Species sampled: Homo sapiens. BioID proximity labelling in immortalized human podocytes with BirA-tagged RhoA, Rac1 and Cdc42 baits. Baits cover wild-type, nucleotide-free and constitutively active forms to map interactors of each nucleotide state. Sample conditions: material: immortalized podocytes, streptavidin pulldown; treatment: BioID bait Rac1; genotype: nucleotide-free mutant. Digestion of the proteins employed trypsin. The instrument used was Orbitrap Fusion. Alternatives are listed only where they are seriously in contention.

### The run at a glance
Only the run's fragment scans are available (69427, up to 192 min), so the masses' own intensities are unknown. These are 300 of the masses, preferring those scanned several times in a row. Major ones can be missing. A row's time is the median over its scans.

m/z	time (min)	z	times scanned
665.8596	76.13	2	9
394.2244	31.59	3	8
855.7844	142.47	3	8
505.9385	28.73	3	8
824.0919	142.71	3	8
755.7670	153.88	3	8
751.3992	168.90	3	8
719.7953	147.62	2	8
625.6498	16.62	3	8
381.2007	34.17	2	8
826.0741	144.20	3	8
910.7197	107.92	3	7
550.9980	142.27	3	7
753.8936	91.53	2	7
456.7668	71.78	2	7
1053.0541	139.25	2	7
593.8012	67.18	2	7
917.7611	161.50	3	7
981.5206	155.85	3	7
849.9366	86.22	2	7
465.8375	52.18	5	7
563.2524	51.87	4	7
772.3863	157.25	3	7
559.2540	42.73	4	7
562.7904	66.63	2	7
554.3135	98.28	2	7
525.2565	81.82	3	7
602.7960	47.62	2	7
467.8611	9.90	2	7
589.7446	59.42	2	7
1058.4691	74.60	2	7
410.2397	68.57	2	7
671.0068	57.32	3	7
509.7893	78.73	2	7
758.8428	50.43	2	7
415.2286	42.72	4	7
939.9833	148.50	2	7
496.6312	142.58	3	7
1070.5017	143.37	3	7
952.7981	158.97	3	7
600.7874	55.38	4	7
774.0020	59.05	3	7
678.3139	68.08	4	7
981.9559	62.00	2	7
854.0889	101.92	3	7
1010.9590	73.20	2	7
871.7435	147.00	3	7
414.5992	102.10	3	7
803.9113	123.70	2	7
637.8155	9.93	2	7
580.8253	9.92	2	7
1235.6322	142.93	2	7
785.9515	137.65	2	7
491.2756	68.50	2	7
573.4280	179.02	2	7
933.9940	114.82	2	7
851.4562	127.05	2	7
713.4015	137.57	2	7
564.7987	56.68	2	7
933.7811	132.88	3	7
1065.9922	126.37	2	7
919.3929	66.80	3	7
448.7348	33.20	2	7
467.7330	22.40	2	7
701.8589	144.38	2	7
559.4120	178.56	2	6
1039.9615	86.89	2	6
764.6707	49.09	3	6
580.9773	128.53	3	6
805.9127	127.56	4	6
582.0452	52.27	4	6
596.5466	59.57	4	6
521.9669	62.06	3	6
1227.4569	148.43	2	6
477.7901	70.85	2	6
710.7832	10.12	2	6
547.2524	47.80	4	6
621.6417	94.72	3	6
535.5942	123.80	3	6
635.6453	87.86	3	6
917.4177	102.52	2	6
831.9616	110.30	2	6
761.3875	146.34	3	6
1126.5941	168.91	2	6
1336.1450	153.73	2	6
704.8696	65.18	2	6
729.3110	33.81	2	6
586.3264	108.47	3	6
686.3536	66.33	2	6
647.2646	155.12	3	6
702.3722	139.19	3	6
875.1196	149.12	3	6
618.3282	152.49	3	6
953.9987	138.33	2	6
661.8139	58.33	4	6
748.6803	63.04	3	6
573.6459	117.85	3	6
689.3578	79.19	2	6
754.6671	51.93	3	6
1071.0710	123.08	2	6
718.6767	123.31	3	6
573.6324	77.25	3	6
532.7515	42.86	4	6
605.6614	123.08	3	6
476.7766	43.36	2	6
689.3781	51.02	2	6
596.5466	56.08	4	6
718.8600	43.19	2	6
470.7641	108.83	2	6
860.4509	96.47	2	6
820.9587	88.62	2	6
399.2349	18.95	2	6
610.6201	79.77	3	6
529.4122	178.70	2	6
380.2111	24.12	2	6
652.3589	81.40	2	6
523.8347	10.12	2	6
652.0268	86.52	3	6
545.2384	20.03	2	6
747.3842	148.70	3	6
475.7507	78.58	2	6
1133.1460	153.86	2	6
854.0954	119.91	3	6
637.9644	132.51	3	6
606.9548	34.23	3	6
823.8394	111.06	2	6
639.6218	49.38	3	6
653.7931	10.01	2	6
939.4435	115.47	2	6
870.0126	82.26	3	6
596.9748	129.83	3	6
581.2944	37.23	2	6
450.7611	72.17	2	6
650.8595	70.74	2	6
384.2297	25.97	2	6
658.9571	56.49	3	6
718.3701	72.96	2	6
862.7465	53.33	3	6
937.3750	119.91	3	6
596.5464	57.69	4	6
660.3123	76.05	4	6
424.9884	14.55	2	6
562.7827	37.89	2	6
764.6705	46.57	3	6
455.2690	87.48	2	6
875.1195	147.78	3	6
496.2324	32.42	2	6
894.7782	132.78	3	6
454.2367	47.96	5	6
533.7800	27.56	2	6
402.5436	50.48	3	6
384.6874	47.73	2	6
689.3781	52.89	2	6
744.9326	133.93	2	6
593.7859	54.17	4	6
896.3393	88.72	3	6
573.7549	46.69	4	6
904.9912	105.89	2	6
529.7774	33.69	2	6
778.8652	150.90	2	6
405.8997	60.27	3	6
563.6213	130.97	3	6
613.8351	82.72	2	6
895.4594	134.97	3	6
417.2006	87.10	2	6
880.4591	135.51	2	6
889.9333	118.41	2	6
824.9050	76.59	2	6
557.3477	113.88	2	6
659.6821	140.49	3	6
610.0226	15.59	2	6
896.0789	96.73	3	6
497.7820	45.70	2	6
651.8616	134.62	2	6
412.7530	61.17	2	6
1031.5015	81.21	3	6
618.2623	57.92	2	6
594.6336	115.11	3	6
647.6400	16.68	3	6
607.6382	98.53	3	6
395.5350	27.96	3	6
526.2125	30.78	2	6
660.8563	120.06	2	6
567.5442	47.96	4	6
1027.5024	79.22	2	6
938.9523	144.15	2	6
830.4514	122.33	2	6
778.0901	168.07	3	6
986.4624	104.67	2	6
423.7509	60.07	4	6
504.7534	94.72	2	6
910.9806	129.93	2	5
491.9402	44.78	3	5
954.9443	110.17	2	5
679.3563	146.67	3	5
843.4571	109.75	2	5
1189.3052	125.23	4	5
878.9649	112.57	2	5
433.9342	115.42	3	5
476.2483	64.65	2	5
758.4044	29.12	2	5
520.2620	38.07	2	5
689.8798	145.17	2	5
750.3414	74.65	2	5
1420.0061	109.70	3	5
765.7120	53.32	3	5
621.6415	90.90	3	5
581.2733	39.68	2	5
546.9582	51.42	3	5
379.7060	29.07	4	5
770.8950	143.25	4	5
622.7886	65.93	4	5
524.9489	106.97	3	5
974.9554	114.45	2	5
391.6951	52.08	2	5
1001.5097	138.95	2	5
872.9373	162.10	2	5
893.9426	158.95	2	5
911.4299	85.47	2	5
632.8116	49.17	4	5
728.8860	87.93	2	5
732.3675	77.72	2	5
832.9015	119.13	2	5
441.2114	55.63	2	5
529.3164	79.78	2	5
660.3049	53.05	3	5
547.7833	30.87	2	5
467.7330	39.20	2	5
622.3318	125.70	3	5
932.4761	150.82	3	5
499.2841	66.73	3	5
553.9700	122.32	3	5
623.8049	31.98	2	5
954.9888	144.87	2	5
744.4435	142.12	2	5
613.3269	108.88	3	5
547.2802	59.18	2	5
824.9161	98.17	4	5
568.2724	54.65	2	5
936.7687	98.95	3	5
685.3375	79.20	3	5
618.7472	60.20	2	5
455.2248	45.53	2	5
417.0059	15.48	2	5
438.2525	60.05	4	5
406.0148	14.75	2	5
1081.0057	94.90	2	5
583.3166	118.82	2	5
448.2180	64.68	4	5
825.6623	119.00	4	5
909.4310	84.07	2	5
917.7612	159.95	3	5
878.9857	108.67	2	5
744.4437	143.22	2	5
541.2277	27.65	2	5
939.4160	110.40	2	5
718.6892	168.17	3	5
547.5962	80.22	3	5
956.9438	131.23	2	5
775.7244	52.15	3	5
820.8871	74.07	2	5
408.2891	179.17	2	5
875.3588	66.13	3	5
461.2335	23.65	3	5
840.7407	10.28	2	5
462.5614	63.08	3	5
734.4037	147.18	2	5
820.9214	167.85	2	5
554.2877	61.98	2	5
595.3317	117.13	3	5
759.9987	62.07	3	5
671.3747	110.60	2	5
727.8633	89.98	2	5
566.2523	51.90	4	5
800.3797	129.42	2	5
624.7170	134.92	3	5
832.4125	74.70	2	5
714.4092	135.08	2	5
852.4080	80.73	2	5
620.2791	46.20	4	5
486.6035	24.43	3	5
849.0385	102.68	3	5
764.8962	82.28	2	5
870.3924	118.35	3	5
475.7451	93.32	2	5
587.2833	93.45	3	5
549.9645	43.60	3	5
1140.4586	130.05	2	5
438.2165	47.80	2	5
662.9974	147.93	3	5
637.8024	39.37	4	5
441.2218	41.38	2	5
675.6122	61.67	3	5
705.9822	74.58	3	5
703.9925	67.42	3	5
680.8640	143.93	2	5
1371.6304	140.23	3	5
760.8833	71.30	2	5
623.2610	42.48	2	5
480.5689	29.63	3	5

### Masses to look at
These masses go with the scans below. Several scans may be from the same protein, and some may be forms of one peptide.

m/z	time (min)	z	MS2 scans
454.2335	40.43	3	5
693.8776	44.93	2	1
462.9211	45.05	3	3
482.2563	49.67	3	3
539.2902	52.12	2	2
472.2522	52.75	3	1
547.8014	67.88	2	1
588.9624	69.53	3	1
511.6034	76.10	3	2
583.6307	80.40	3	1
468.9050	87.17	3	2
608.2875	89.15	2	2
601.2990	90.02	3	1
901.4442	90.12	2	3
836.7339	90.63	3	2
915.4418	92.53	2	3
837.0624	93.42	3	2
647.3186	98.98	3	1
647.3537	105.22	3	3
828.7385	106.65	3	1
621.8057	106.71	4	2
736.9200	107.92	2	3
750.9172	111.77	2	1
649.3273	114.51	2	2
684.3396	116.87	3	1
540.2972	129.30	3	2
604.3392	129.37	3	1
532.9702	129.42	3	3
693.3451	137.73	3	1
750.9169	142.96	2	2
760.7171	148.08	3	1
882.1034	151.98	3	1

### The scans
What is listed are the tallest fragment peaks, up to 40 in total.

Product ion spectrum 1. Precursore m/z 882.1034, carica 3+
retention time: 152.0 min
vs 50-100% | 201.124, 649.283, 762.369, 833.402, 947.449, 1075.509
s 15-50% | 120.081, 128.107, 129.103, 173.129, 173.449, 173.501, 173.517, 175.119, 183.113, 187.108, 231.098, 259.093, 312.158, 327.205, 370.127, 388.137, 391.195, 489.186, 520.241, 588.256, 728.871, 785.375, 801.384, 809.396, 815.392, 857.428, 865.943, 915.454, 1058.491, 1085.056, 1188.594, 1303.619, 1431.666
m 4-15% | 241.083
Sequences that fit: {"VTEEEINVLK(cm)QDLQNALEESER": "75%"}
Protein: Ankycorbin (RAI14, Q9P0K7), if the peptide is right
Annotation: 947.449 is y8, 762.369 is y6, 649.283 is y5, 833.402 is y7, 201.124 is b2, 1075.509 is y9, 520.241 is y4, 173.129 is a2, 183.113 is b2-H2O, 809.396 is y13²⁺, 815.392 is b7, 175.119 is y1, 391.195 is y3, 259.093 is int(EE), 1303.619 is y11, 1058.491 is y9-NH3, 312.158 is b3-H2O, 1431.666 is y12, 588.256 is b5, 231.098 is int(TE), 1188.594 is y10, 865.943 is y14²⁺, 857.428 is y14-NH3²⁺, 489.186 is int(TEEE), 370.127 is int(EEE-H2O), 327.205 is int(INV), 1085.056 is y18-NH3²⁺, 728.871 is b12²⁺, 388.137 is int(EEE), 241.083 is int(EE-H2O)

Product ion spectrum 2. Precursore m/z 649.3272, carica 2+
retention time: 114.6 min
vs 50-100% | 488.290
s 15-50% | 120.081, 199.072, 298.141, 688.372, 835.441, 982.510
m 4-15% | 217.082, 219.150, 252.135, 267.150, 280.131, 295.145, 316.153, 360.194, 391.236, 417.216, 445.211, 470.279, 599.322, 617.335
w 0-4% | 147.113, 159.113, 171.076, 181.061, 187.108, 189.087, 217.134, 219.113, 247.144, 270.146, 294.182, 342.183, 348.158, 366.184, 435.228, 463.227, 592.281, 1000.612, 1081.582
Sequences that fit: {"ESVFFAEPPFK": "99%"}
Protein: Ankycorbin (RAI14, Q9P0K7)
Annotation: 488.290 is y4, 835.441 is y7, 120.081 is immonium F, 688.372 is y6, 982.510 is y8, 298.141 is b3-H2O, 199.072 is b2-H2O, 217.082 is b2, 391.236 is y3, 267.150 is int(FF-CO), 445.211 is b4-H2O, 617.335 is y5, 599.322 is y5-H2O, 316.153 is b3, 470.279 is y4-H2O, 219.150 is int(VF-CO), 295.145 is int(FF), 187.108 is int(SV), 189.087 is a2, 342.183 is int(PPF), 247.144 is int(VF), 1081.582 is y9, 592.281 is b5-H2O, 294.182 is y2, 366.184 is int(FFA), 219.113 is int(FA), 147.113 is y1, 463.227 is b4, 435.228 is a4, 159.113 is int(SV-CO), 348.158 is int(FAE)

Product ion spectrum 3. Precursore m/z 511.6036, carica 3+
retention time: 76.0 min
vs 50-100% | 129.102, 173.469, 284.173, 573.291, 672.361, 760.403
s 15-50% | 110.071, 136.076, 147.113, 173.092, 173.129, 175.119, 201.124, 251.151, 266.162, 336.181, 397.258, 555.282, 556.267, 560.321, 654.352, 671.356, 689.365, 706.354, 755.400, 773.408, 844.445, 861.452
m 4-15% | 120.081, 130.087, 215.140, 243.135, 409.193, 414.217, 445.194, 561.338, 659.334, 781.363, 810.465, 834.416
Sequences that fit: {"KSLEDVTAEYIHK": "99%"}
Protein: Ankycorbin (RAI14, Q9P0K7)
Annotation: 573.291 is b5, 284.173 is y2, 760.403 is y6, 129.102 is y1-H2O, 672.361 is b6, 689.365 is y5, 560.321 is y4, 861.452 is y7, 110.071 is immonium H, 136.076 is immonium Y, 266.162 is y2-H2O, 173.092 is int(TA), 147.113 is y1, 556.267 is b5-NH3, 755.400 is b7-H2O, 844.445 is b8, 173.129 is int(SL-CO), 671.356 is y5-H2O, 251.151 is int(IH), 773.408 is b7, 397.258 is y3, 555.282 is b5-H2O, 201.124 is int(SL), 654.352 is b6-H2O, 336.181 is y5-H2O²⁺, 130.087 is y1-NH3, 414.217 is b8-NH3²⁺, 243.135 is int(LE), 215.140 is int(LE-CO), 445.194 is int(SLED)

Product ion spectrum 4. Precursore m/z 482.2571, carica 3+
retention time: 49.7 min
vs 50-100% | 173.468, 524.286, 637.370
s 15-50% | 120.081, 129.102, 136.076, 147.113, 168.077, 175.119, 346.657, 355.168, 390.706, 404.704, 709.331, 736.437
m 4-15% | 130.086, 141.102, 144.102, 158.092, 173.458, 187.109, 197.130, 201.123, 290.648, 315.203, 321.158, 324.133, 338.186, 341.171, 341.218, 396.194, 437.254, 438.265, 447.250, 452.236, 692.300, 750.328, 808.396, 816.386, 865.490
Sequences that fit: {"K(cm)QHQEVISVYR": "60%"}
Protein: Ankycorbin (RAI14, Q9P0K7), if the peptide is right
Annotation: 524.286 is y4, 637.370 is y5, 175.119 is y1, 404.704 is b6²⁺, 136.076 is immonium Y, 736.437 is y6, 346.657 is b5-NH3²⁺, 355.168 is b5²⁺, 709.331 is b5, 865.490 is y7, 290.648 is b4²⁺, 808.396 is b6, 338.186 is y2, 187.109 is int(SV), 437.254 is y3, 692.300 is b5-NH3, 396.194 is b6-NH3²⁺, 321.158 is y2-NH3, 452.236 is b7-H2O²⁺, 158.092 is y1-NH3, 201.123 is int(IS)

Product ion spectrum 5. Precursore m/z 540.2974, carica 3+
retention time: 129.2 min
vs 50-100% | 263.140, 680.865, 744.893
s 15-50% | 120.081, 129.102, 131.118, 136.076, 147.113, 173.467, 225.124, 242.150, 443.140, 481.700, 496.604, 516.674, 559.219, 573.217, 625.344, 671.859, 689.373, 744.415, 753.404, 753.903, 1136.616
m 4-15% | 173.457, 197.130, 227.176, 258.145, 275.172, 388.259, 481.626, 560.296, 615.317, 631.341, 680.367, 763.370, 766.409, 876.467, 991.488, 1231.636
Sequences that fit: {"IQQLQEILQDLQK and a sodium ion in place of a proton (+21.982 Da), position not fixed by the fragments": "90%"}
Protein: Ankycorbin (RAI14, Q9P0K7)
Annotation: 263.140 is y4²⁺, 744.893 is y12-NH3²⁺, 680.865 is y11-NH3²⁺, 242.150 is b2, 689.373 is y11²⁺, 753.903 is y12²⁺ 13C, 753.404 is y12²⁺, 147.113 is y1, 129.102 is y1-H2O, 225.124 is b2-NH3, 625.344 is y10²⁺, 258.145 is y2-NH3, 560.296 is y9-NH3²⁺, 388.259 is y3, 680.367 is y11-H2O²⁺, 766.409 is y6, 1231.636 is b10, 227.176 is int(IL), 275.172 is y2

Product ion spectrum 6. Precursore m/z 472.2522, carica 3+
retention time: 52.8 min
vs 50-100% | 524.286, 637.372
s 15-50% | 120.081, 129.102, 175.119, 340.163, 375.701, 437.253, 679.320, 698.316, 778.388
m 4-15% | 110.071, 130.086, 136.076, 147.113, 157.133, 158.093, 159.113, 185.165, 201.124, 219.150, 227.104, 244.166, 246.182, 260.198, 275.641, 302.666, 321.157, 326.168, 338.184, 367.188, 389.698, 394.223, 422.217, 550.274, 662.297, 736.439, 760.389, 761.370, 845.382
Sequences that fit: {"(fo)-KQHQEVISVYR": "75%", "K(fo)QHQEVISVYR": "5%"}
The fragments leave the site open.
Protein: Ankycorbin (RAI14, Q9P0K7), if the peptide is right
Annotation, assuming the first: 524.286 is y4, 637.372 is y5, 175.119 is y1, 129.102 is a1, 778.388 is b6, 340.163 is b5²⁺, 437.253 is y3, 679.320 is b5, 422.217 is b3, 338.184 is y2, 321.157 is y2-NH3, 136.076 is immonium Y, 389.698 is b6²⁺, 736.439 is y6, 110.071 is immonium H, 550.274 is b4, 275.641 is b4²⁺, 394.223 is a3, 662.297 is b5-NH3, 158.093 is y1-NH3, 201.124 is int(IS)

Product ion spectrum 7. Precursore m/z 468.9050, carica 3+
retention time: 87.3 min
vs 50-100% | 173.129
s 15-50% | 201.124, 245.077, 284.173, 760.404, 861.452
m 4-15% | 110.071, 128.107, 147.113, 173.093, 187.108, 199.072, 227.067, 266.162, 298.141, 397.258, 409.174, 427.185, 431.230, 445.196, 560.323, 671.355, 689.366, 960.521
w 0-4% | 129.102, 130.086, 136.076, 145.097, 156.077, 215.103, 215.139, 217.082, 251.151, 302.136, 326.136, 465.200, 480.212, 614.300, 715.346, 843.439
Compared with scan 3, this peptide measures about 128.10 Da lighter. Shared peaks include scan 3's y1, y2, y3, y4, y5, y6 and y7. Shifted by that mass: scan 3's b5 to 445.196 (b4 here).
Sequences that fit: {"SLEDVTAEYIHK": "99%"}
Protein: Ankycorbin (RAI14, Q9P0K7)
Annotation: 173.129 is a2, 284.173 is y2, 861.452 is y7, 245.077 is int(ED), 760.404 is y6, 201.124 is b2, 689.366 is y5, 266.162 is y2-H2O, 560.323 is y4, 187.108 is int(DV-CO), 227.067 is int(ED-H2O), 427.185 is b4-H2O, 110.071 is immonium H, 397.258 is y3, 147.113 is y1, 431.230 is y7²⁺, 173.093 is int(TA), 671.355 is y5-H2O, 960.521 is y8, 445.196 is b4, 251.151 is int(IH), 130.086 is y1-NH3, 129.102 is y1-H2O, 217.082 is int(ED-CO), 145.097 is int(TA-CO), 136.076 is immonium Y, 215.103 is int(DV), 465.200 is int(TAEY), 843.439 is y7-H2O, 302.136 is int(TAE)

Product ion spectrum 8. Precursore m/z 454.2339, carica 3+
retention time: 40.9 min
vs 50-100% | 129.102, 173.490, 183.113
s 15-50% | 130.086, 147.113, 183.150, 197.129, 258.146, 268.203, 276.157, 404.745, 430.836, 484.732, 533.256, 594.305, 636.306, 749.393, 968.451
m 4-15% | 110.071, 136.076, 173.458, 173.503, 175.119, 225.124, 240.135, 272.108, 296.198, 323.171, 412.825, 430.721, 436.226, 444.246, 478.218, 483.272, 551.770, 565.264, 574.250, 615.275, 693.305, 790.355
Sequences that fit: {"QLQNQLAEC(cm)KK": "99%"}
Protein: Ankycorbin (RAI14, Q9P0K7)
Annotation: 129.102 is y1-H2O, 636.306 is y5, 147.113 is y1, 130.086 is y1-NH3, 749.393 is y6, 594.305 is b5-H2O, 436.226 is y3, 551.770 is y9-NH3²⁺, 225.124 is b2-NH3, 565.264 is y4, 430.721 is y7-NH3²⁺

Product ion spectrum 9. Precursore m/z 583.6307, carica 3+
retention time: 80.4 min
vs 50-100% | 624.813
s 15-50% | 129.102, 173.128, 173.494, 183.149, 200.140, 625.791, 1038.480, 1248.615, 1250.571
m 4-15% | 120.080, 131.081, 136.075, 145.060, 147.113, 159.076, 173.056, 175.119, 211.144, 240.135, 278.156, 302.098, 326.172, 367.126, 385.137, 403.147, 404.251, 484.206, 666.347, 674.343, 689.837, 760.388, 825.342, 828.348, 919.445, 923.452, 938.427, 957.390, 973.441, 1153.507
Sequences that fit: {"GTVIKPPVEEYEEMK": "99%"}
Protein: Ankycorbin (RAI14, Q9P0K7)
Annotation: 625.791 is y10²⁺, 129.102 is y1-H2O, 1250.571 is y10, 147.113 is y1, 240.135 is b3-H2O, 136.075 is immonium Y, 689.837 is y11²⁺, 159.076 is b2, 957.390 is y7, 131.081 is a2, 326.172 is int(PVE), 278.156 is y2, 828.348 is y6, 1153.507 is y9

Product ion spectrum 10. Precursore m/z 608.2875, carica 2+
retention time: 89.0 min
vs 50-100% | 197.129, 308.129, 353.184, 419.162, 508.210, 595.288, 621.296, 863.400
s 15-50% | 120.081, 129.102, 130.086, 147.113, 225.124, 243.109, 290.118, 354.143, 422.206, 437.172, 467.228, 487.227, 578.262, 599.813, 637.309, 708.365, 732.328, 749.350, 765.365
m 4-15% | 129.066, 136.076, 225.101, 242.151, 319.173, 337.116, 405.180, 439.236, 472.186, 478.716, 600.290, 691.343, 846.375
Sequences that fit: {"(pyro)-QLQNQLAEC(cm)K": "99%"}
Protein: Ankycorbin (RAI14, Q9P0K7)
Annotation: 508.210 is y4, 308.129 is y2, 353.184 is b3, 621.296 is y5, 595.288 is b5, 197.129 is a2, 863.400 is y7, 419.162 is y3-H2O, 225.124 is b2, 437.172 is y3, 129.102 is y1-H2O, 147.113 is y1, 578.262 is b5-NH3, 732.328 is y6-NH3, 708.365 is b6, 243.109 is int(QN), 467.228 is b4, 749.350 is y6, 487.227 is y8-H2O²⁺, 290.118 is y2-H2O, 130.086 is y1-NH3, 846.375 is y7-NH3, 439.236 is a4, 242.151 is int(LQ), 691.343 is b6-NH3

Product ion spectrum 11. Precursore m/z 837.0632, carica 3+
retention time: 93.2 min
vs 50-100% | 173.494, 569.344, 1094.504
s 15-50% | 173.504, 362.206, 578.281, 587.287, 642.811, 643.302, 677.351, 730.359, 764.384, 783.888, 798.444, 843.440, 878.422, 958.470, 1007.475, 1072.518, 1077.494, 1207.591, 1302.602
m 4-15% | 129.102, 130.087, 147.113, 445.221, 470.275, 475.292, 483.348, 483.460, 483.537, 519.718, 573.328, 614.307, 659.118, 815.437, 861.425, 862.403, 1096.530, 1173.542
Sequences that fit: {"RAELVC(cm)LN(deam)NTEISENSSDLSQK": "95%"}
Protein: Ankycorbin (RAI14, Q9P0K7)
Annotation: 1094.504 is y10, 569.344 is b5, 843.440 is b7, 878.422 is y8, 730.359 is b6, 1302.602 is b11, 1207.591 is y11, 362.206 is y3, 677.351 is y6, 764.384 is y7, 643.302 is b11-NH3²⁺, 1007.475 is y9, 578.281 is b10-H2O²⁺, 958.470 is b8, 642.811 is b11-H2O²⁺, 1072.518 is b9, 587.287 is b10²⁺, 475.292 is y4, 129.102 is y1-H2O, 470.275 is b4, 130.087 is y1-NH3, 147.113 is y1

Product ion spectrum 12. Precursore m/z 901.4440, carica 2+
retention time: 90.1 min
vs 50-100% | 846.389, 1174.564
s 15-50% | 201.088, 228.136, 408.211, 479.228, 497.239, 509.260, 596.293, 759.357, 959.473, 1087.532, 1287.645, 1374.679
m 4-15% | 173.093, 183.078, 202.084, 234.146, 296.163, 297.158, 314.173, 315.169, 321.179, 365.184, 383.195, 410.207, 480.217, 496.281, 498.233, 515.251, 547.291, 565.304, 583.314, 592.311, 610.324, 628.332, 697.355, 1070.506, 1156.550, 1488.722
Sequences that fit: {"EALNSLSQLSYSTSSSK": "99%"}
Protein: Ankycorbin (RAI14, Q9P0K7)
Annotation: 1174.564 is y11, 846.389 is y8, 959.473 is y9, 596.293 is y6, 201.088 is b2, 759.357 is y7, 497.239 is b5-H2O, 1087.532 is y10, 1287.645 is y12, 408.211 is y4, 1374.679 is y13, 228.136 is int(LN), 509.260 is y5, 315.169 is int(LNS), 515.251 is b5, 1488.722 is y14, 1070.506 is y10-NH3, 321.179 is y3, 314.173 is b3, 297.158 is int(LNS-H2O), 173.093 is a2, 202.084 is int(NS), 1156.550 is y11-H2O, 610.324 is b6-H2O, 296.163 is b3-H2O, 234.146 is y2, 183.078 is b2-H2O, 410.207 is b4-H2O, 628.332 is b6, 697.355 is b7-H2O

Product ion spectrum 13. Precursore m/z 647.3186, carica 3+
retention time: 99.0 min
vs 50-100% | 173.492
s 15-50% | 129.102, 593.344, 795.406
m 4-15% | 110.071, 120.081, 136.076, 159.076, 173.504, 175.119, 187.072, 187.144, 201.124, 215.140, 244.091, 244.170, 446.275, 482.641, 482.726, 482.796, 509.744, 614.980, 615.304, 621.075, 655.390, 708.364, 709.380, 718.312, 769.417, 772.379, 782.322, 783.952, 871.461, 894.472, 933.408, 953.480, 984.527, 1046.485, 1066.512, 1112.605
Sequences that fit: {"ITNEKGEC(cm)IVSDFTIGR": "99%"}
Protein: Nuclear pore complex protein Nup98-Nup96 (NUP98, P52948)
Annotation: 795.406 is y7, 593.344 is y5, 933.408 is b8, 894.472 is y8, 1046.485 is b9, 120.081 is immonium F, 708.364 is y6, 215.140 is b2, 446.275 is y4, 175.119 is y1, 772.379 is b7, 187.144 is a2

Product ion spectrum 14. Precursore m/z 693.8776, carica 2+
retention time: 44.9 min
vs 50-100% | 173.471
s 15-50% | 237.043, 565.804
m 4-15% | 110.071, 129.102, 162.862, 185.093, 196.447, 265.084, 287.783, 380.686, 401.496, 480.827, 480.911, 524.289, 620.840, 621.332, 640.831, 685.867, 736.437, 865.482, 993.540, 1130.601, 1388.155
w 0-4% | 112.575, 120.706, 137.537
Sequences that fit: {"KQHQEVISVYR": "99%"}
Protein: Ankycorbin (RAI14, Q9P0K7)
Annotation: 565.804 is y9²⁺, 993.540 is y8, 1130.601 is y9, 110.071 is immonium H, 865.482 is y7, 524.289 is y4, 736.437 is y6

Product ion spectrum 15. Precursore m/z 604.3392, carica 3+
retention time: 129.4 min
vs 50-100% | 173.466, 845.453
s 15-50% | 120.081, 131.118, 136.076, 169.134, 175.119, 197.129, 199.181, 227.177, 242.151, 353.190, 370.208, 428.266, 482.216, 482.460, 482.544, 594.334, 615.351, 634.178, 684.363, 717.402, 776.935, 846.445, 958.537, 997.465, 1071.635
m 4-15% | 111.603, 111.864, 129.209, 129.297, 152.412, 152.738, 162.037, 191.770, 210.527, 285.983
Sequences that fit: {"IQQLQEILQDLQK(cm)R": "70%"}
Protein: Ankycorbin (RAI14, Q9P0K7), if the peptide is right
Annotation: 845.453 is y6, 242.151 is b2, 958.537 is y7, 353.190 is b3-NH3, 717.402 is y5, 175.119 is y1, 594.334 is b5-NH3, 1071.635 is y8, 776.935 is y12-NH3²⁺, 370.208 is b3

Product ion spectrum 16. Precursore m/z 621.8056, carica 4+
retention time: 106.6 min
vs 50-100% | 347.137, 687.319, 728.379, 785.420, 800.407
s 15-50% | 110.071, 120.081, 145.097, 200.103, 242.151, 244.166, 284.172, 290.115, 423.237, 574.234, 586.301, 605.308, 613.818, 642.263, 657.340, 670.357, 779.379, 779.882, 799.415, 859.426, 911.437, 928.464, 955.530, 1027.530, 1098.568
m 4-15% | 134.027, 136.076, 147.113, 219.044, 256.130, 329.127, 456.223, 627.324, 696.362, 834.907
Sequences that fit: {"TALHYAAAQGC(cm)LQAVQILC(cm)EHK": "99%"}
Protein: Ankycorbin (RAI14, Q9P0K7)
Annotation: 728.379 is b7, 800.407 is y6, 687.319 is y5, 928.464 is y7, 799.415 is b8, 1098.568 is y9, 911.437 is y7-NH3, 657.340 is b6, 574.234 is y4, 1027.530 is y8, 605.308 is y10-NH3²⁺, 779.882 is y13²⁺ 13C, 586.301 is b5, 284.172 is y2, 613.818 is y10²⁺, 242.151 is int(LQ), 423.237 is b4, 670.357 is y11²⁺, 110.071 is immonium H, 779.379 is y13²⁺, 200.103 is int(AQ), 145.097 is a2, 219.044 is int(GC(cm)), 136.076 is immonium Y, 456.223 is y7-NH3²⁺, 147.113 is y1

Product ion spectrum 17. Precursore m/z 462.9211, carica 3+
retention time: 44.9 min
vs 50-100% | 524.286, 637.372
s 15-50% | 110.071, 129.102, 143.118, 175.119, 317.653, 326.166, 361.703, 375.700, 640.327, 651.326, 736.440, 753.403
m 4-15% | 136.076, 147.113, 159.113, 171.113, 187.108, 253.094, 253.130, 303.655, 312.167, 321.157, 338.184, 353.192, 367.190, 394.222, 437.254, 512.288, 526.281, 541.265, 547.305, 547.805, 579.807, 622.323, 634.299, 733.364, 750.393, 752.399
Sequences that fit: {"KQHQEVISVYR": "99%"}
Protein: Ankycorbin (RAI14, Q9P0K7)
Annotation: 524.286 is y4, 637.372 is y5, 175.119 is y1, 326.166 is b5²⁺, 317.653 is b5-NH3²⁺, 375.700 is b6²⁺, 651.326 is b5, 110.071 is immonium H, 736.440 is y6, 437.254 is y3, 321.157 is y2-NH3, 338.184 is y2, 253.130 is b4-NH3²⁺, 634.299 is b5-NH3, 136.076 is immonium Y, 187.108 is int(SV), 750.393 is b6, 159.113 is int(SV-CO), 367.190 is b6-NH3²⁺, 394.222 is b3, 733.364 is b6-NH3

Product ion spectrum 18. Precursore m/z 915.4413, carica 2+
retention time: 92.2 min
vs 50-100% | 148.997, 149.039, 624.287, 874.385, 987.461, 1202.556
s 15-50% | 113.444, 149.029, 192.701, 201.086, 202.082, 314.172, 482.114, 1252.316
Sequences that fit: {"EALNSLSQLSYSTSS(fo)SK": "10%", "EALNSLSQLSYSTSSS(fo)K": "10%", "EALNSLSQLSYS(fo)TSSSK": "10%", "EALNSLSQLSYSTS(fo)SSK": "10%"}
The fragments leave the site open.
Protein: Ankycorbin (RAI14, Q9P0K7), if the peptide is right
Annotation, assuming the first: 874.385 is y8, 1202.556 is y11, 624.287 is y6, 987.461 is y9, 314.172 is b3, 201.086 is b2, 202.082 is int(NS)

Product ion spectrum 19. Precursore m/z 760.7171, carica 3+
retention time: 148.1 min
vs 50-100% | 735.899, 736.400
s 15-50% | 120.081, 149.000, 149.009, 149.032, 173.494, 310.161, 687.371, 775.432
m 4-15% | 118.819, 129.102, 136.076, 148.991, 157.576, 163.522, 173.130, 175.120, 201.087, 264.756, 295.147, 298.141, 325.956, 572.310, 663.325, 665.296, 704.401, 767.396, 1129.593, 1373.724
Sequences that fit: {"ESVFFAEPPFK(bio)AEISSIR": "40%"}
Protein: Ankycorbin (RAI14, Q9P0K7), if the peptide is right
Annotation: 736.400 is y11²⁺ 13C, 735.899 is y11²⁺, 120.081 is immonium F, 775.432 is y7, 687.371 is y10²⁺, 704.401 is y6, 1373.724 is y10, 175.120 is y1, 298.141 is b3-H2O, 663.325 is b6-H2O, 767.396 is int(PPFK(bio)A), 1129.593 is y8

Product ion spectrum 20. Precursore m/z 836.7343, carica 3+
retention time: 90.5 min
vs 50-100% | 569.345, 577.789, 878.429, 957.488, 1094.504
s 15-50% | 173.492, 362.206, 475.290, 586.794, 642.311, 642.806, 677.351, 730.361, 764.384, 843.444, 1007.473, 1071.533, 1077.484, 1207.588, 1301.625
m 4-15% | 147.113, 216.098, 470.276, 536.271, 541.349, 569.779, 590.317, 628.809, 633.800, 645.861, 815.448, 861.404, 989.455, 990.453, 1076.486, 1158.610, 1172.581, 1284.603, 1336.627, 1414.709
Against scan 11, the neutral mass is about 0.99 Da lighter. Recurring here: that scan's y3, y4, y6, y7, y8, y9, y10 and y11. Shifted by that mass, divided by the ion's charge: that scan's b8 to 957.488, b9 to 1071.533, b10²⁺ to 586.794, b11 to 1301.625.
Sequences that fit: {"RAELVC(cm)LNNTEISENSSDLSQK": "99%"}
Protein: Ankycorbin (RAI14, Q9P0K7)
Annotation: 1094.504 is y10, 569.345 is b5, 577.789 is b10-H2O²⁺, 957.488 is b8, 878.429 is y8, 1301.625 is b11, 730.361 is b6, 1207.588 is y11, 843.444 is b7, 586.794 is b10²⁺, 362.206 is y3, 1007.473 is y9, 764.384 is y7, 642.806 is b11-NH3²⁺, 642.311 is b11-H2O²⁺, 1071.533 is b9, 475.290 is y4, 677.351 is y6, 1077.484 is y10-NH3, 536.271 is b9²⁺, 470.276 is b4, 1172.581 is b10, 590.317 is y5, 1336.627 is y12, 216.098 is int(NT), 861.404 is y8-NH3, 541.349 is a5, 1414.709 is b12, 990.453 is y9-NH3, 1076.486 is y10-H2O, 1284.603 is b11-NH3, 147.113 is y1, 815.448 is a7, 989.455 is y9-H2O

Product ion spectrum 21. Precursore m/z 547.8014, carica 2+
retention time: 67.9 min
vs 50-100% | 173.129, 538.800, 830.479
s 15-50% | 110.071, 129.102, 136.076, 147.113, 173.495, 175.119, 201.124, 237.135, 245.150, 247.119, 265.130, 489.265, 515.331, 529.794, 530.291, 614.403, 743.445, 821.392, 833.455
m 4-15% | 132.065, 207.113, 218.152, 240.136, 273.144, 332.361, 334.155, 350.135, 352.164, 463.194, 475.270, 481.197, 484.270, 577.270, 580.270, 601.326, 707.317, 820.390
Sequences that fit: {"(fo)-VHSEVVQIR": "90%"}
Protein: Ankycorbin (RAI14, Q9P0K7)
Annotation: 830.479 is y7, 538.800 is precursor-H2O²⁺, 110.071 is immonium H, 265.130 is b2, 743.445 is y6, 175.119 is y1, 237.135 is a2, 614.403 is y5, 515.331 is y4, 247.119 is b2-H2O, 463.194 is b4-H2O, 484.270 is y8²⁺, 580.270 is b5, 352.164 is b3, 481.197 is b4, 475.270 is y8-H2O²⁺, 334.155 is b3-H2O

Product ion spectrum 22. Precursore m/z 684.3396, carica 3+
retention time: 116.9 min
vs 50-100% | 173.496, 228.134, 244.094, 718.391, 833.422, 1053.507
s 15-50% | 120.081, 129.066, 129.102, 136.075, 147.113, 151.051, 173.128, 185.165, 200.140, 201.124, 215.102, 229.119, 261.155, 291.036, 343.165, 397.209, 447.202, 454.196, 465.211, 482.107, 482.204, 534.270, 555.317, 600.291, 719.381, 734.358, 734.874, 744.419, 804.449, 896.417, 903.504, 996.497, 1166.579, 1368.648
Sequences that fit: {"GADLNLVDSLGYN(deam)ALHYSK": "98%"}
Protein: Ankycorbin (RAI14, Q9P0K7)
Annotation: 1053.507 is y9, 244.094 is b3, 833.422 is y7, 718.391 is y6, 228.134 is int(LN), 136.075 is immonium Y, 200.140 is int(LN-CO), 397.209 is y3, 129.066 is b2, 129.102 is y1-H2O, 201.124 is int(SL), 1368.648 is y12, 343.165 is int(DLN), 147.113 is y1, 454.196 is b5-NH3, 534.270 is y4, 173.128 is int(SL-CO), 229.119 is int(DL), 734.358 is y13²⁺, 1166.579 is y10, 215.102 is int(VD)

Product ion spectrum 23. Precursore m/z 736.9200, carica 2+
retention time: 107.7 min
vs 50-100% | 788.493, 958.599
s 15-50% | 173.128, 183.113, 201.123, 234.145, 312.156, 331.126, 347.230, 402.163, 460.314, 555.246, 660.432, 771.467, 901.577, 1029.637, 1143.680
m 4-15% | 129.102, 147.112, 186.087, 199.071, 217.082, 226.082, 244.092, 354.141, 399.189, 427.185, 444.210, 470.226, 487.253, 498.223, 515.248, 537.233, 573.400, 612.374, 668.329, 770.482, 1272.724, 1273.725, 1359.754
Sequences that fit: {"LSENAGIQSLLLSK": "99%"}
Protein: Ankycorbin (RAI14, Q9P0K7)
Annotation: 958.599 is y9, 788.493 is y7, 234.145 is y2, 1029.637 is y10, 660.432 is y6, 347.230 is y3, 1143.680 is y11, 460.314 is y4, 201.123 is b2, 771.467 is y7-NH3, 901.577 is y8, 173.128 is a2, 312.156 is b3-H2O, 331.126 is int(SEN), 402.163 is int(SENA), 183.113 is b2-H2O, 555.246 is b6-NH3, 515.248 is b5, 147.112 is y1, 573.400 is y5, 186.087 is int(NA), 129.102 is y1-H2O, 226.082 is int(EN-H2O), 217.082 is int(SE), 770.482 is y7-H2O, 199.071 is int(SE-H2O), 444.210 is b4, 498.223 is b5-NH3, 244.092 is int(EN), 427.185 is b4-NH3, 1272.724 is y12, 1273.725 is y12 13C, 668.329 is b7-NH3, 487.253 is a5, 1359.754 is y13

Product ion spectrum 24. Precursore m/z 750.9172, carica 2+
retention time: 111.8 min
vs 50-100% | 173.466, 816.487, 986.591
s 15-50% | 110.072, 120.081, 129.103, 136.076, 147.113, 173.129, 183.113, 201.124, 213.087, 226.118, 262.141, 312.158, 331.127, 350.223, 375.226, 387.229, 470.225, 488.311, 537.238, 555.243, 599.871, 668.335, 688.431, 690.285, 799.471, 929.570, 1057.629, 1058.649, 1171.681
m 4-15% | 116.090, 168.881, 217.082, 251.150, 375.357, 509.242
Compared with scan 23, the neutral mass is about 27.99 Da heavier. Recurring here: that scan's b2 and y1. Moved by the same mass: scan 23's y2 to 262.141, y3 to 375.226, y4 to 488.311, y6 to 688.431, y7 to 816.487.
Sequences that fit: {"LSENAGIQSLLLS(fo)K": "90%"}
Protein: Ankycorbin (RAI14, Q9P0K7)
Annotation: 986.591 is y9, 816.487 is y7, 1057.629 is y10, 375.226 is y3, 201.124 is b2, 488.311 is y4, 688.431 is y6, 555.243 is b6-NH3, 129.103 is y1-H2O, 929.570 is y8, 331.127 is int(SEN), 799.471 is y7-NH3, 183.113 is b2-H2O, 312.158 is b3-H2O, 147.113 is y1, 1171.681 is y11, 262.141 is y2, 668.335 is b7-NH3, 173.129 is a2, 217.082 is int(SE)

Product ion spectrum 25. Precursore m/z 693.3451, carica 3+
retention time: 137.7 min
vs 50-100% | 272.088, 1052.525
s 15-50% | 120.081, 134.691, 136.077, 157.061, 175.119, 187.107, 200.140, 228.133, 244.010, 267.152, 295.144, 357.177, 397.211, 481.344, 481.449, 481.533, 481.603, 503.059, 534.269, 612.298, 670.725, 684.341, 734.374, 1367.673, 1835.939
Sequences that fit: {"(fo)-GADLNLVDSLGYNALHYSK": "40%"}
Protein: Ankycorbin (RAI14, Q9P0K7), if the peptide is right
Annotation: 272.088 is b3, 1052.525 is y9, 534.269 is y4, 157.061 is b2, 397.211 is y3, 1367.673 is y12, 612.298 is b6, 684.341 is y12²⁺, 136.077 is immonium Y

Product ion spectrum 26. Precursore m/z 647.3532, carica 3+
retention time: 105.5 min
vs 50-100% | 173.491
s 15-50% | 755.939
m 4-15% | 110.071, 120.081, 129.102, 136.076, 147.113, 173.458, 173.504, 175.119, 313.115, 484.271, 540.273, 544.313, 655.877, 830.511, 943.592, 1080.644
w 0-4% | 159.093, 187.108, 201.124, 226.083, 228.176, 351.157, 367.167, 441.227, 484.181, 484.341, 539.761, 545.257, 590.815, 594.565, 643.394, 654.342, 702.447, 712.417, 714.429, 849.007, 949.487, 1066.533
Sequences that fit: {"ENSVSITEHLQVITTLR": "99%"}
Protein: Ankycorbin (RAI14, Q9P0K7)
Annotation: 755.939 is y13²⁺, 830.511 is y7, 110.071 is immonium H, 313.115 is b3-H2O, 655.877 is y11²⁺, 175.119 is y1, 943.592 is y8, 1080.644 is y9, 702.447 is y6, 712.417 is y12²⁺, 226.083 is b2-H2O

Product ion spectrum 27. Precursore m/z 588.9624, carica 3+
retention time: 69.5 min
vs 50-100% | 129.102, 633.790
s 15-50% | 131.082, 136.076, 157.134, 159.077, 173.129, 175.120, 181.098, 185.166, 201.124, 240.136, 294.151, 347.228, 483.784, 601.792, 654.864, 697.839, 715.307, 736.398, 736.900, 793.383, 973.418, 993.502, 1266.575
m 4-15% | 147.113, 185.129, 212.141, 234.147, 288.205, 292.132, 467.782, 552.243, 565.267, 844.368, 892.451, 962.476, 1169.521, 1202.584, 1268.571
Against scan 9, this peptide measures about 16.00 Da heavier. Recurring here: that scan's b2 and y1. Shifted by that mass, divided by the ion's charge: scan 9's y2 to 294.151, y9 to 1169.521, y10 to 1266.575, y10²⁺ to 633.790, y11²⁺ to 697.839.
Sequences that fit: {"GTVIKPPVEEYEEM(ox)K": "99%"}
Protein: Ankycorbin (RAI14, Q9P0K7)
Annotation: 633.790 is y10²⁺, 129.102 is y1-H2O, 601.792 is y10-CH4SO²⁺, 136.076 is immonium Y, 240.136 is b3-H2O, 697.839 is y11²⁺, 1266.575 is y10, 159.077 is b2, 131.082 is a2, 294.151 is y2, 715.307 is y5, 147.113 is y1, 1169.521 is y9, 552.243 is y4

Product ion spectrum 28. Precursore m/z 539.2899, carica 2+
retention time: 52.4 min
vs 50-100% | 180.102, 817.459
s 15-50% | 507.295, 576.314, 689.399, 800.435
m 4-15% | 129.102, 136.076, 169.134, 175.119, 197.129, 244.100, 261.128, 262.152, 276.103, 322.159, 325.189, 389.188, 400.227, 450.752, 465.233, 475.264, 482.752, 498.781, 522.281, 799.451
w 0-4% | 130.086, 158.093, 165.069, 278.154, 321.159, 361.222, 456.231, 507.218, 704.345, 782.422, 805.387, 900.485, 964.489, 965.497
Sequences that fit: {"LM(ox)QLTNVSR": "99%"}
Protein: Ankycorbin (RAI14, Q9P0K7)
Annotation: 817.459 is y7, 576.314 is y5, 689.399 is y6, 800.435 is y7-NH3, 507.295 is precursor-CH4SO²⁺, 261.128 is b2, 175.119 is y1, 389.188 is b3, 262.152 is y2, 197.129 is b2-CH4SO, 475.264 is y4, 482.752 is y8²⁺, 325.189 is b3-CH4SO, 276.103 is int(M(ox)Q), 400.227 is y7-H2O²⁺, 799.451 is y7-H2O, 450.752 is y8-CH4SO²⁺, 361.222 is y3, 158.093 is y1-NH3, 965.497 is y8 13C, 964.489 is y8

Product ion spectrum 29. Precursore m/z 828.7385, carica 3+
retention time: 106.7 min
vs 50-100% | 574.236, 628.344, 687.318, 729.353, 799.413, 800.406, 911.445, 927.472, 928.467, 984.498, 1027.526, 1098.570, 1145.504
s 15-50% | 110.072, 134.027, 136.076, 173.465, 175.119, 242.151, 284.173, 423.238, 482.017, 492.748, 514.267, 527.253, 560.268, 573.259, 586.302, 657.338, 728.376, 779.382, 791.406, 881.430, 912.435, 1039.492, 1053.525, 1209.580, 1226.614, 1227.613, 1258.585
Same neutral mass as scan 16, at another charge and at about the same time. The peaks in common include that scan's y2, y4, y5, y6, y7, y8, y9 and y13²⁺.
Sequences that fit: {"TALHYAAAQGC(cm)LQAVQILC(cm)EHK": "99%"}
Protein: Ankycorbin (RAI14, Q9P0K7)
Annotation: 928.467 is y7, 1027.526 is y8, 800.406 is y6, 1098.570 is y9, 911.445 is y7-NH3, 687.318 is y5, 1145.504 is b11, 574.236 is y4, 729.353 is b14²⁺, 927.472 is b9, 799.413 is b8, 984.498 is b10, 657.338 is b6, 728.376 is b7, 284.173 is y2, 423.238 is b4, 492.748 is b10²⁺, 573.259 is b11²⁺, 1209.580 is y10-NH3, 586.302 is b5, 242.151 is int(LQ), 110.072 is immonium H, 1227.613 is y10 13C, 1258.585 is b12, 514.267 is y8²⁺, 136.076 is immonium Y, 779.382 is y13²⁺, 1226.614 is y10

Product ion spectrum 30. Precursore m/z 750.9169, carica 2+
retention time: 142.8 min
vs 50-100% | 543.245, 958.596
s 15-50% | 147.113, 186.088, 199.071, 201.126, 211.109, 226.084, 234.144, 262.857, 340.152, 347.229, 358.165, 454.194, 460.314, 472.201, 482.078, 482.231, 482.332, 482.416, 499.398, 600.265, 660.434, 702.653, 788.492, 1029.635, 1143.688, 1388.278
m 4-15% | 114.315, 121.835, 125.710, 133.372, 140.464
Against scan 23, this peptide measures about 27.99 Da heavier. Shared peaks include scan 23's y2, y3, y4, y6, y7, y9, y10 and y11. Shifted by that mass: that scan's b4 to 472.201, b5 to 543.245.
Sequences that fit: {"(fo)-LSENAGIQSLLLSK": "90%"}
Protein: Ankycorbin (RAI14, Q9P0K7)
Annotation: 958.596 is y9, 543.245 is b5, 788.492 is y7, 234.144 is y2, 340.152 is b3-H2O, 454.194 is b4-H2O, 347.229 is y3, 600.265 is b6, 460.314 is y4, 1029.635 is y10, 358.165 is b3, 660.434 is y6, 1143.688 is y11, 472.201 is b4, 186.088 is int(NA), 147.113 is y1, 211.109 is b2-H2O, 201.126 is a2

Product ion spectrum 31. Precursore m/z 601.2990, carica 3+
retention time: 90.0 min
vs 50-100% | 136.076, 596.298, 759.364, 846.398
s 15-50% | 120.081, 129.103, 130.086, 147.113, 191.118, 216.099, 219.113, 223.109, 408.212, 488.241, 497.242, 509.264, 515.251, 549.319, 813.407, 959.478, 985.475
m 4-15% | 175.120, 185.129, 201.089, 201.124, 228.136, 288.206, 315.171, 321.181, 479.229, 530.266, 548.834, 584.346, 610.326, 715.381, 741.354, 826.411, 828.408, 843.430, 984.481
The same neutral mass as scan 12, in a different charge state and at about the same time. Shared peaks include scan 12's b5, y3, y4, y5, y6, y7, y8 and y9.
Sequences that fit: {"EALNSLSQLSYSTSSSK": "99%"}
Protein: Ankycorbin (RAI14, Q9P0K7)
Annotation: 846.398 is y8, 596.298 is y6, 136.076 is immonium Y, 759.364 is y7, 959.478 is y9, 129.103 is y1-H2O, 509.264 is y5, 497.242 is b5-H2O, 147.113 is y1, 515.251 is b5, 408.212 is y4, 130.086 is y1-NH3, 216.099 is int(SQ), 201.089 is b2, 315.171 is int(LNS), 201.124 is int(SL), 843.430 is b8, 610.326 is b6-H2O, 228.136 is int(LN), 185.129 is int(AL), 826.411 is b8-NH3, 715.381 is b7, 741.354 is y7-H2O, 321.181 is y3, 828.408 is y16-NH3²⁺

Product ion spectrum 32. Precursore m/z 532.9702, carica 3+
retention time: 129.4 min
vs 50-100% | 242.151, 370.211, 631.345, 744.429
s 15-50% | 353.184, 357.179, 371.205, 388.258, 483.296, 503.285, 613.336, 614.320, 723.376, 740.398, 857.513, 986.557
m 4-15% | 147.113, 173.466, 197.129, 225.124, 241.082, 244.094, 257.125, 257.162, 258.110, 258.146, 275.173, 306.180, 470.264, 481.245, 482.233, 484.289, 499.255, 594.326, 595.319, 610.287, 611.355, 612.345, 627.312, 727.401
Relative to scan 5, this peptide measures about 21.98 Da lighter. The peaks in common include scan 5's b2, y1, y2 and y3. Shifted by that mass: scan 5's y6 to 744.429.
Sequences that fit: {"IQQLQEILQDLQK": "99%"}
Protein: Ankycorbin (RAI14, Q9P0K7)
Annotation: 744.429 is y6, 631.345 is y5, 370.211 is b3, 242.151 is b2, 740.398 is b6, 503.285 is y4, 614.320 is y5-NH3, 483.296 is b4, 357.179 is int(LQD), 857.513 is y7, 388.258 is y3, 353.184 is b3-NH3, 986.557 is y8, 723.376 is b6-NH3, 613.336 is y5-H2O, 258.146 is y2-NH3, 275.173 is y2, 147.113 is y1, 258.110 is int(QE), 611.355 is b5, 257.162 is y2-H2O, 499.255 is int(QLQE), 225.124 is b2-NH3, 594.326 is b5-NH3, 727.401 is y6-NH3, 257.125 is int(QQ), 244.094 is int(QD), 470.264 is int(ILQD)

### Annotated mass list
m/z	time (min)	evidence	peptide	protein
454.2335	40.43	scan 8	QLQNQLAEC(cm)KK	RAI14
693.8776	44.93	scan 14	KQHQEVISVYR	RAI14
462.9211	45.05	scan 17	KQHQEVISVYR	RAI14
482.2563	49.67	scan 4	K(cm)QHQEVISVYR (uncertain)	RAI14, if the peptide is right
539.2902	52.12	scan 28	LM(ox)QLTNVSR	RAI14
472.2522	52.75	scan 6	(fo)-KQHQEVISVYR (uncertain)	RAI14, if the peptide is right
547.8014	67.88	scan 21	(fo)-VHSEVVQIR	RAI14
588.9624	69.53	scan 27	GTVIKPPVEEYEEM(ox)K	RAI14
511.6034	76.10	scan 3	KSLEDVTAEYIHK	RAI14
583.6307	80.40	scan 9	GTVIKPPVEEYEEMK	RAI14
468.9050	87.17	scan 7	SLEDVTAEYIHK	RAI14
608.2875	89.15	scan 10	(pyro)-QLQNQLAEC(cm)K	RAI14
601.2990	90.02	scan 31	EALNSLSQLSYSTSSSK	RAI14
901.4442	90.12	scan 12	EALNSLSQLSYSTSSSK	RAI14
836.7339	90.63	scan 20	RAELVC(cm)LNNTEISENSSDLSQK	RAI14
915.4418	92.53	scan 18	EALNSLSQLSYSTSS(fo)SK (only a guess)	RAI14, if the peptide is right
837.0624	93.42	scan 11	RAELVC(cm)LN(deam)NTEISENSSDLSQK	RAI14
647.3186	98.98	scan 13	ITNEKGEC(cm)IVSDFTIGR	NUP98
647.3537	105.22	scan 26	ENSVSITEHLQVITTLR	RAI14
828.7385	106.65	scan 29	TALHYAAAQGC(cm)LQAVQILC(cm)EHK	RAI14
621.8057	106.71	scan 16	TALHYAAAQGC(cm)LQAVQILC(cm)EHK	RAI14
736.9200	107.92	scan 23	LSENAGIQSLLLSK	RAI14
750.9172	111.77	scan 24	LSENAGIQSLLLS(fo)K	RAI14
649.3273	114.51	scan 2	ESVFFAEPPFK	RAI14
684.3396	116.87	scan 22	GADLNLVDSLGYN(deam)ALHYSK	RAI14
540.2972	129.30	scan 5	IQQLQEILQDLQK and a sodium ion in place of a proton (+21.982 Da), position not fixed by the fragments	RAI14
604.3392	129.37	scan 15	IQQLQEILQDLQK(cm)R (uncertain)	RAI14, if the peptide is right
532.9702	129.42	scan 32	IQQLQEILQDLQK	RAI14
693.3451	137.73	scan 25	(fo)-GADLNLVDSLGYNALHYSK (only a guess)	RAI14, if the peptide is right
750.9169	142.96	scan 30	(fo)-LSENAGIQSLLLSK	RAI14
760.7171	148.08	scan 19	ESVFFAEPPFK(bio)AEISSIR (only a guess)	RAI14, if the peptide is right
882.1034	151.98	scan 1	VTEEEINVLK(cm)QDLQNALEESER (uncertain)	RAI14, if the peptide is right

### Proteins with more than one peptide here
- Scans 2, 3, 5, 7, 8, 9, 10, 11, 12, 14, 16, 17, 20, 21, 22, 23, 24, 26, 27, 28, 29, 30, 31 and 32: 16 peptides of Ankycorbin (RAI14, Q9P0K7). These scans cover residues 121-142, 208-240, 303-313, 431-443, 463-484, 566-580, 666-678, 684-692, 725-741, 817-825, 896-912 and 927-947 of its 980 residues. Scans 1, 4, 6, 15, 18, 19 and 25 may belong here too.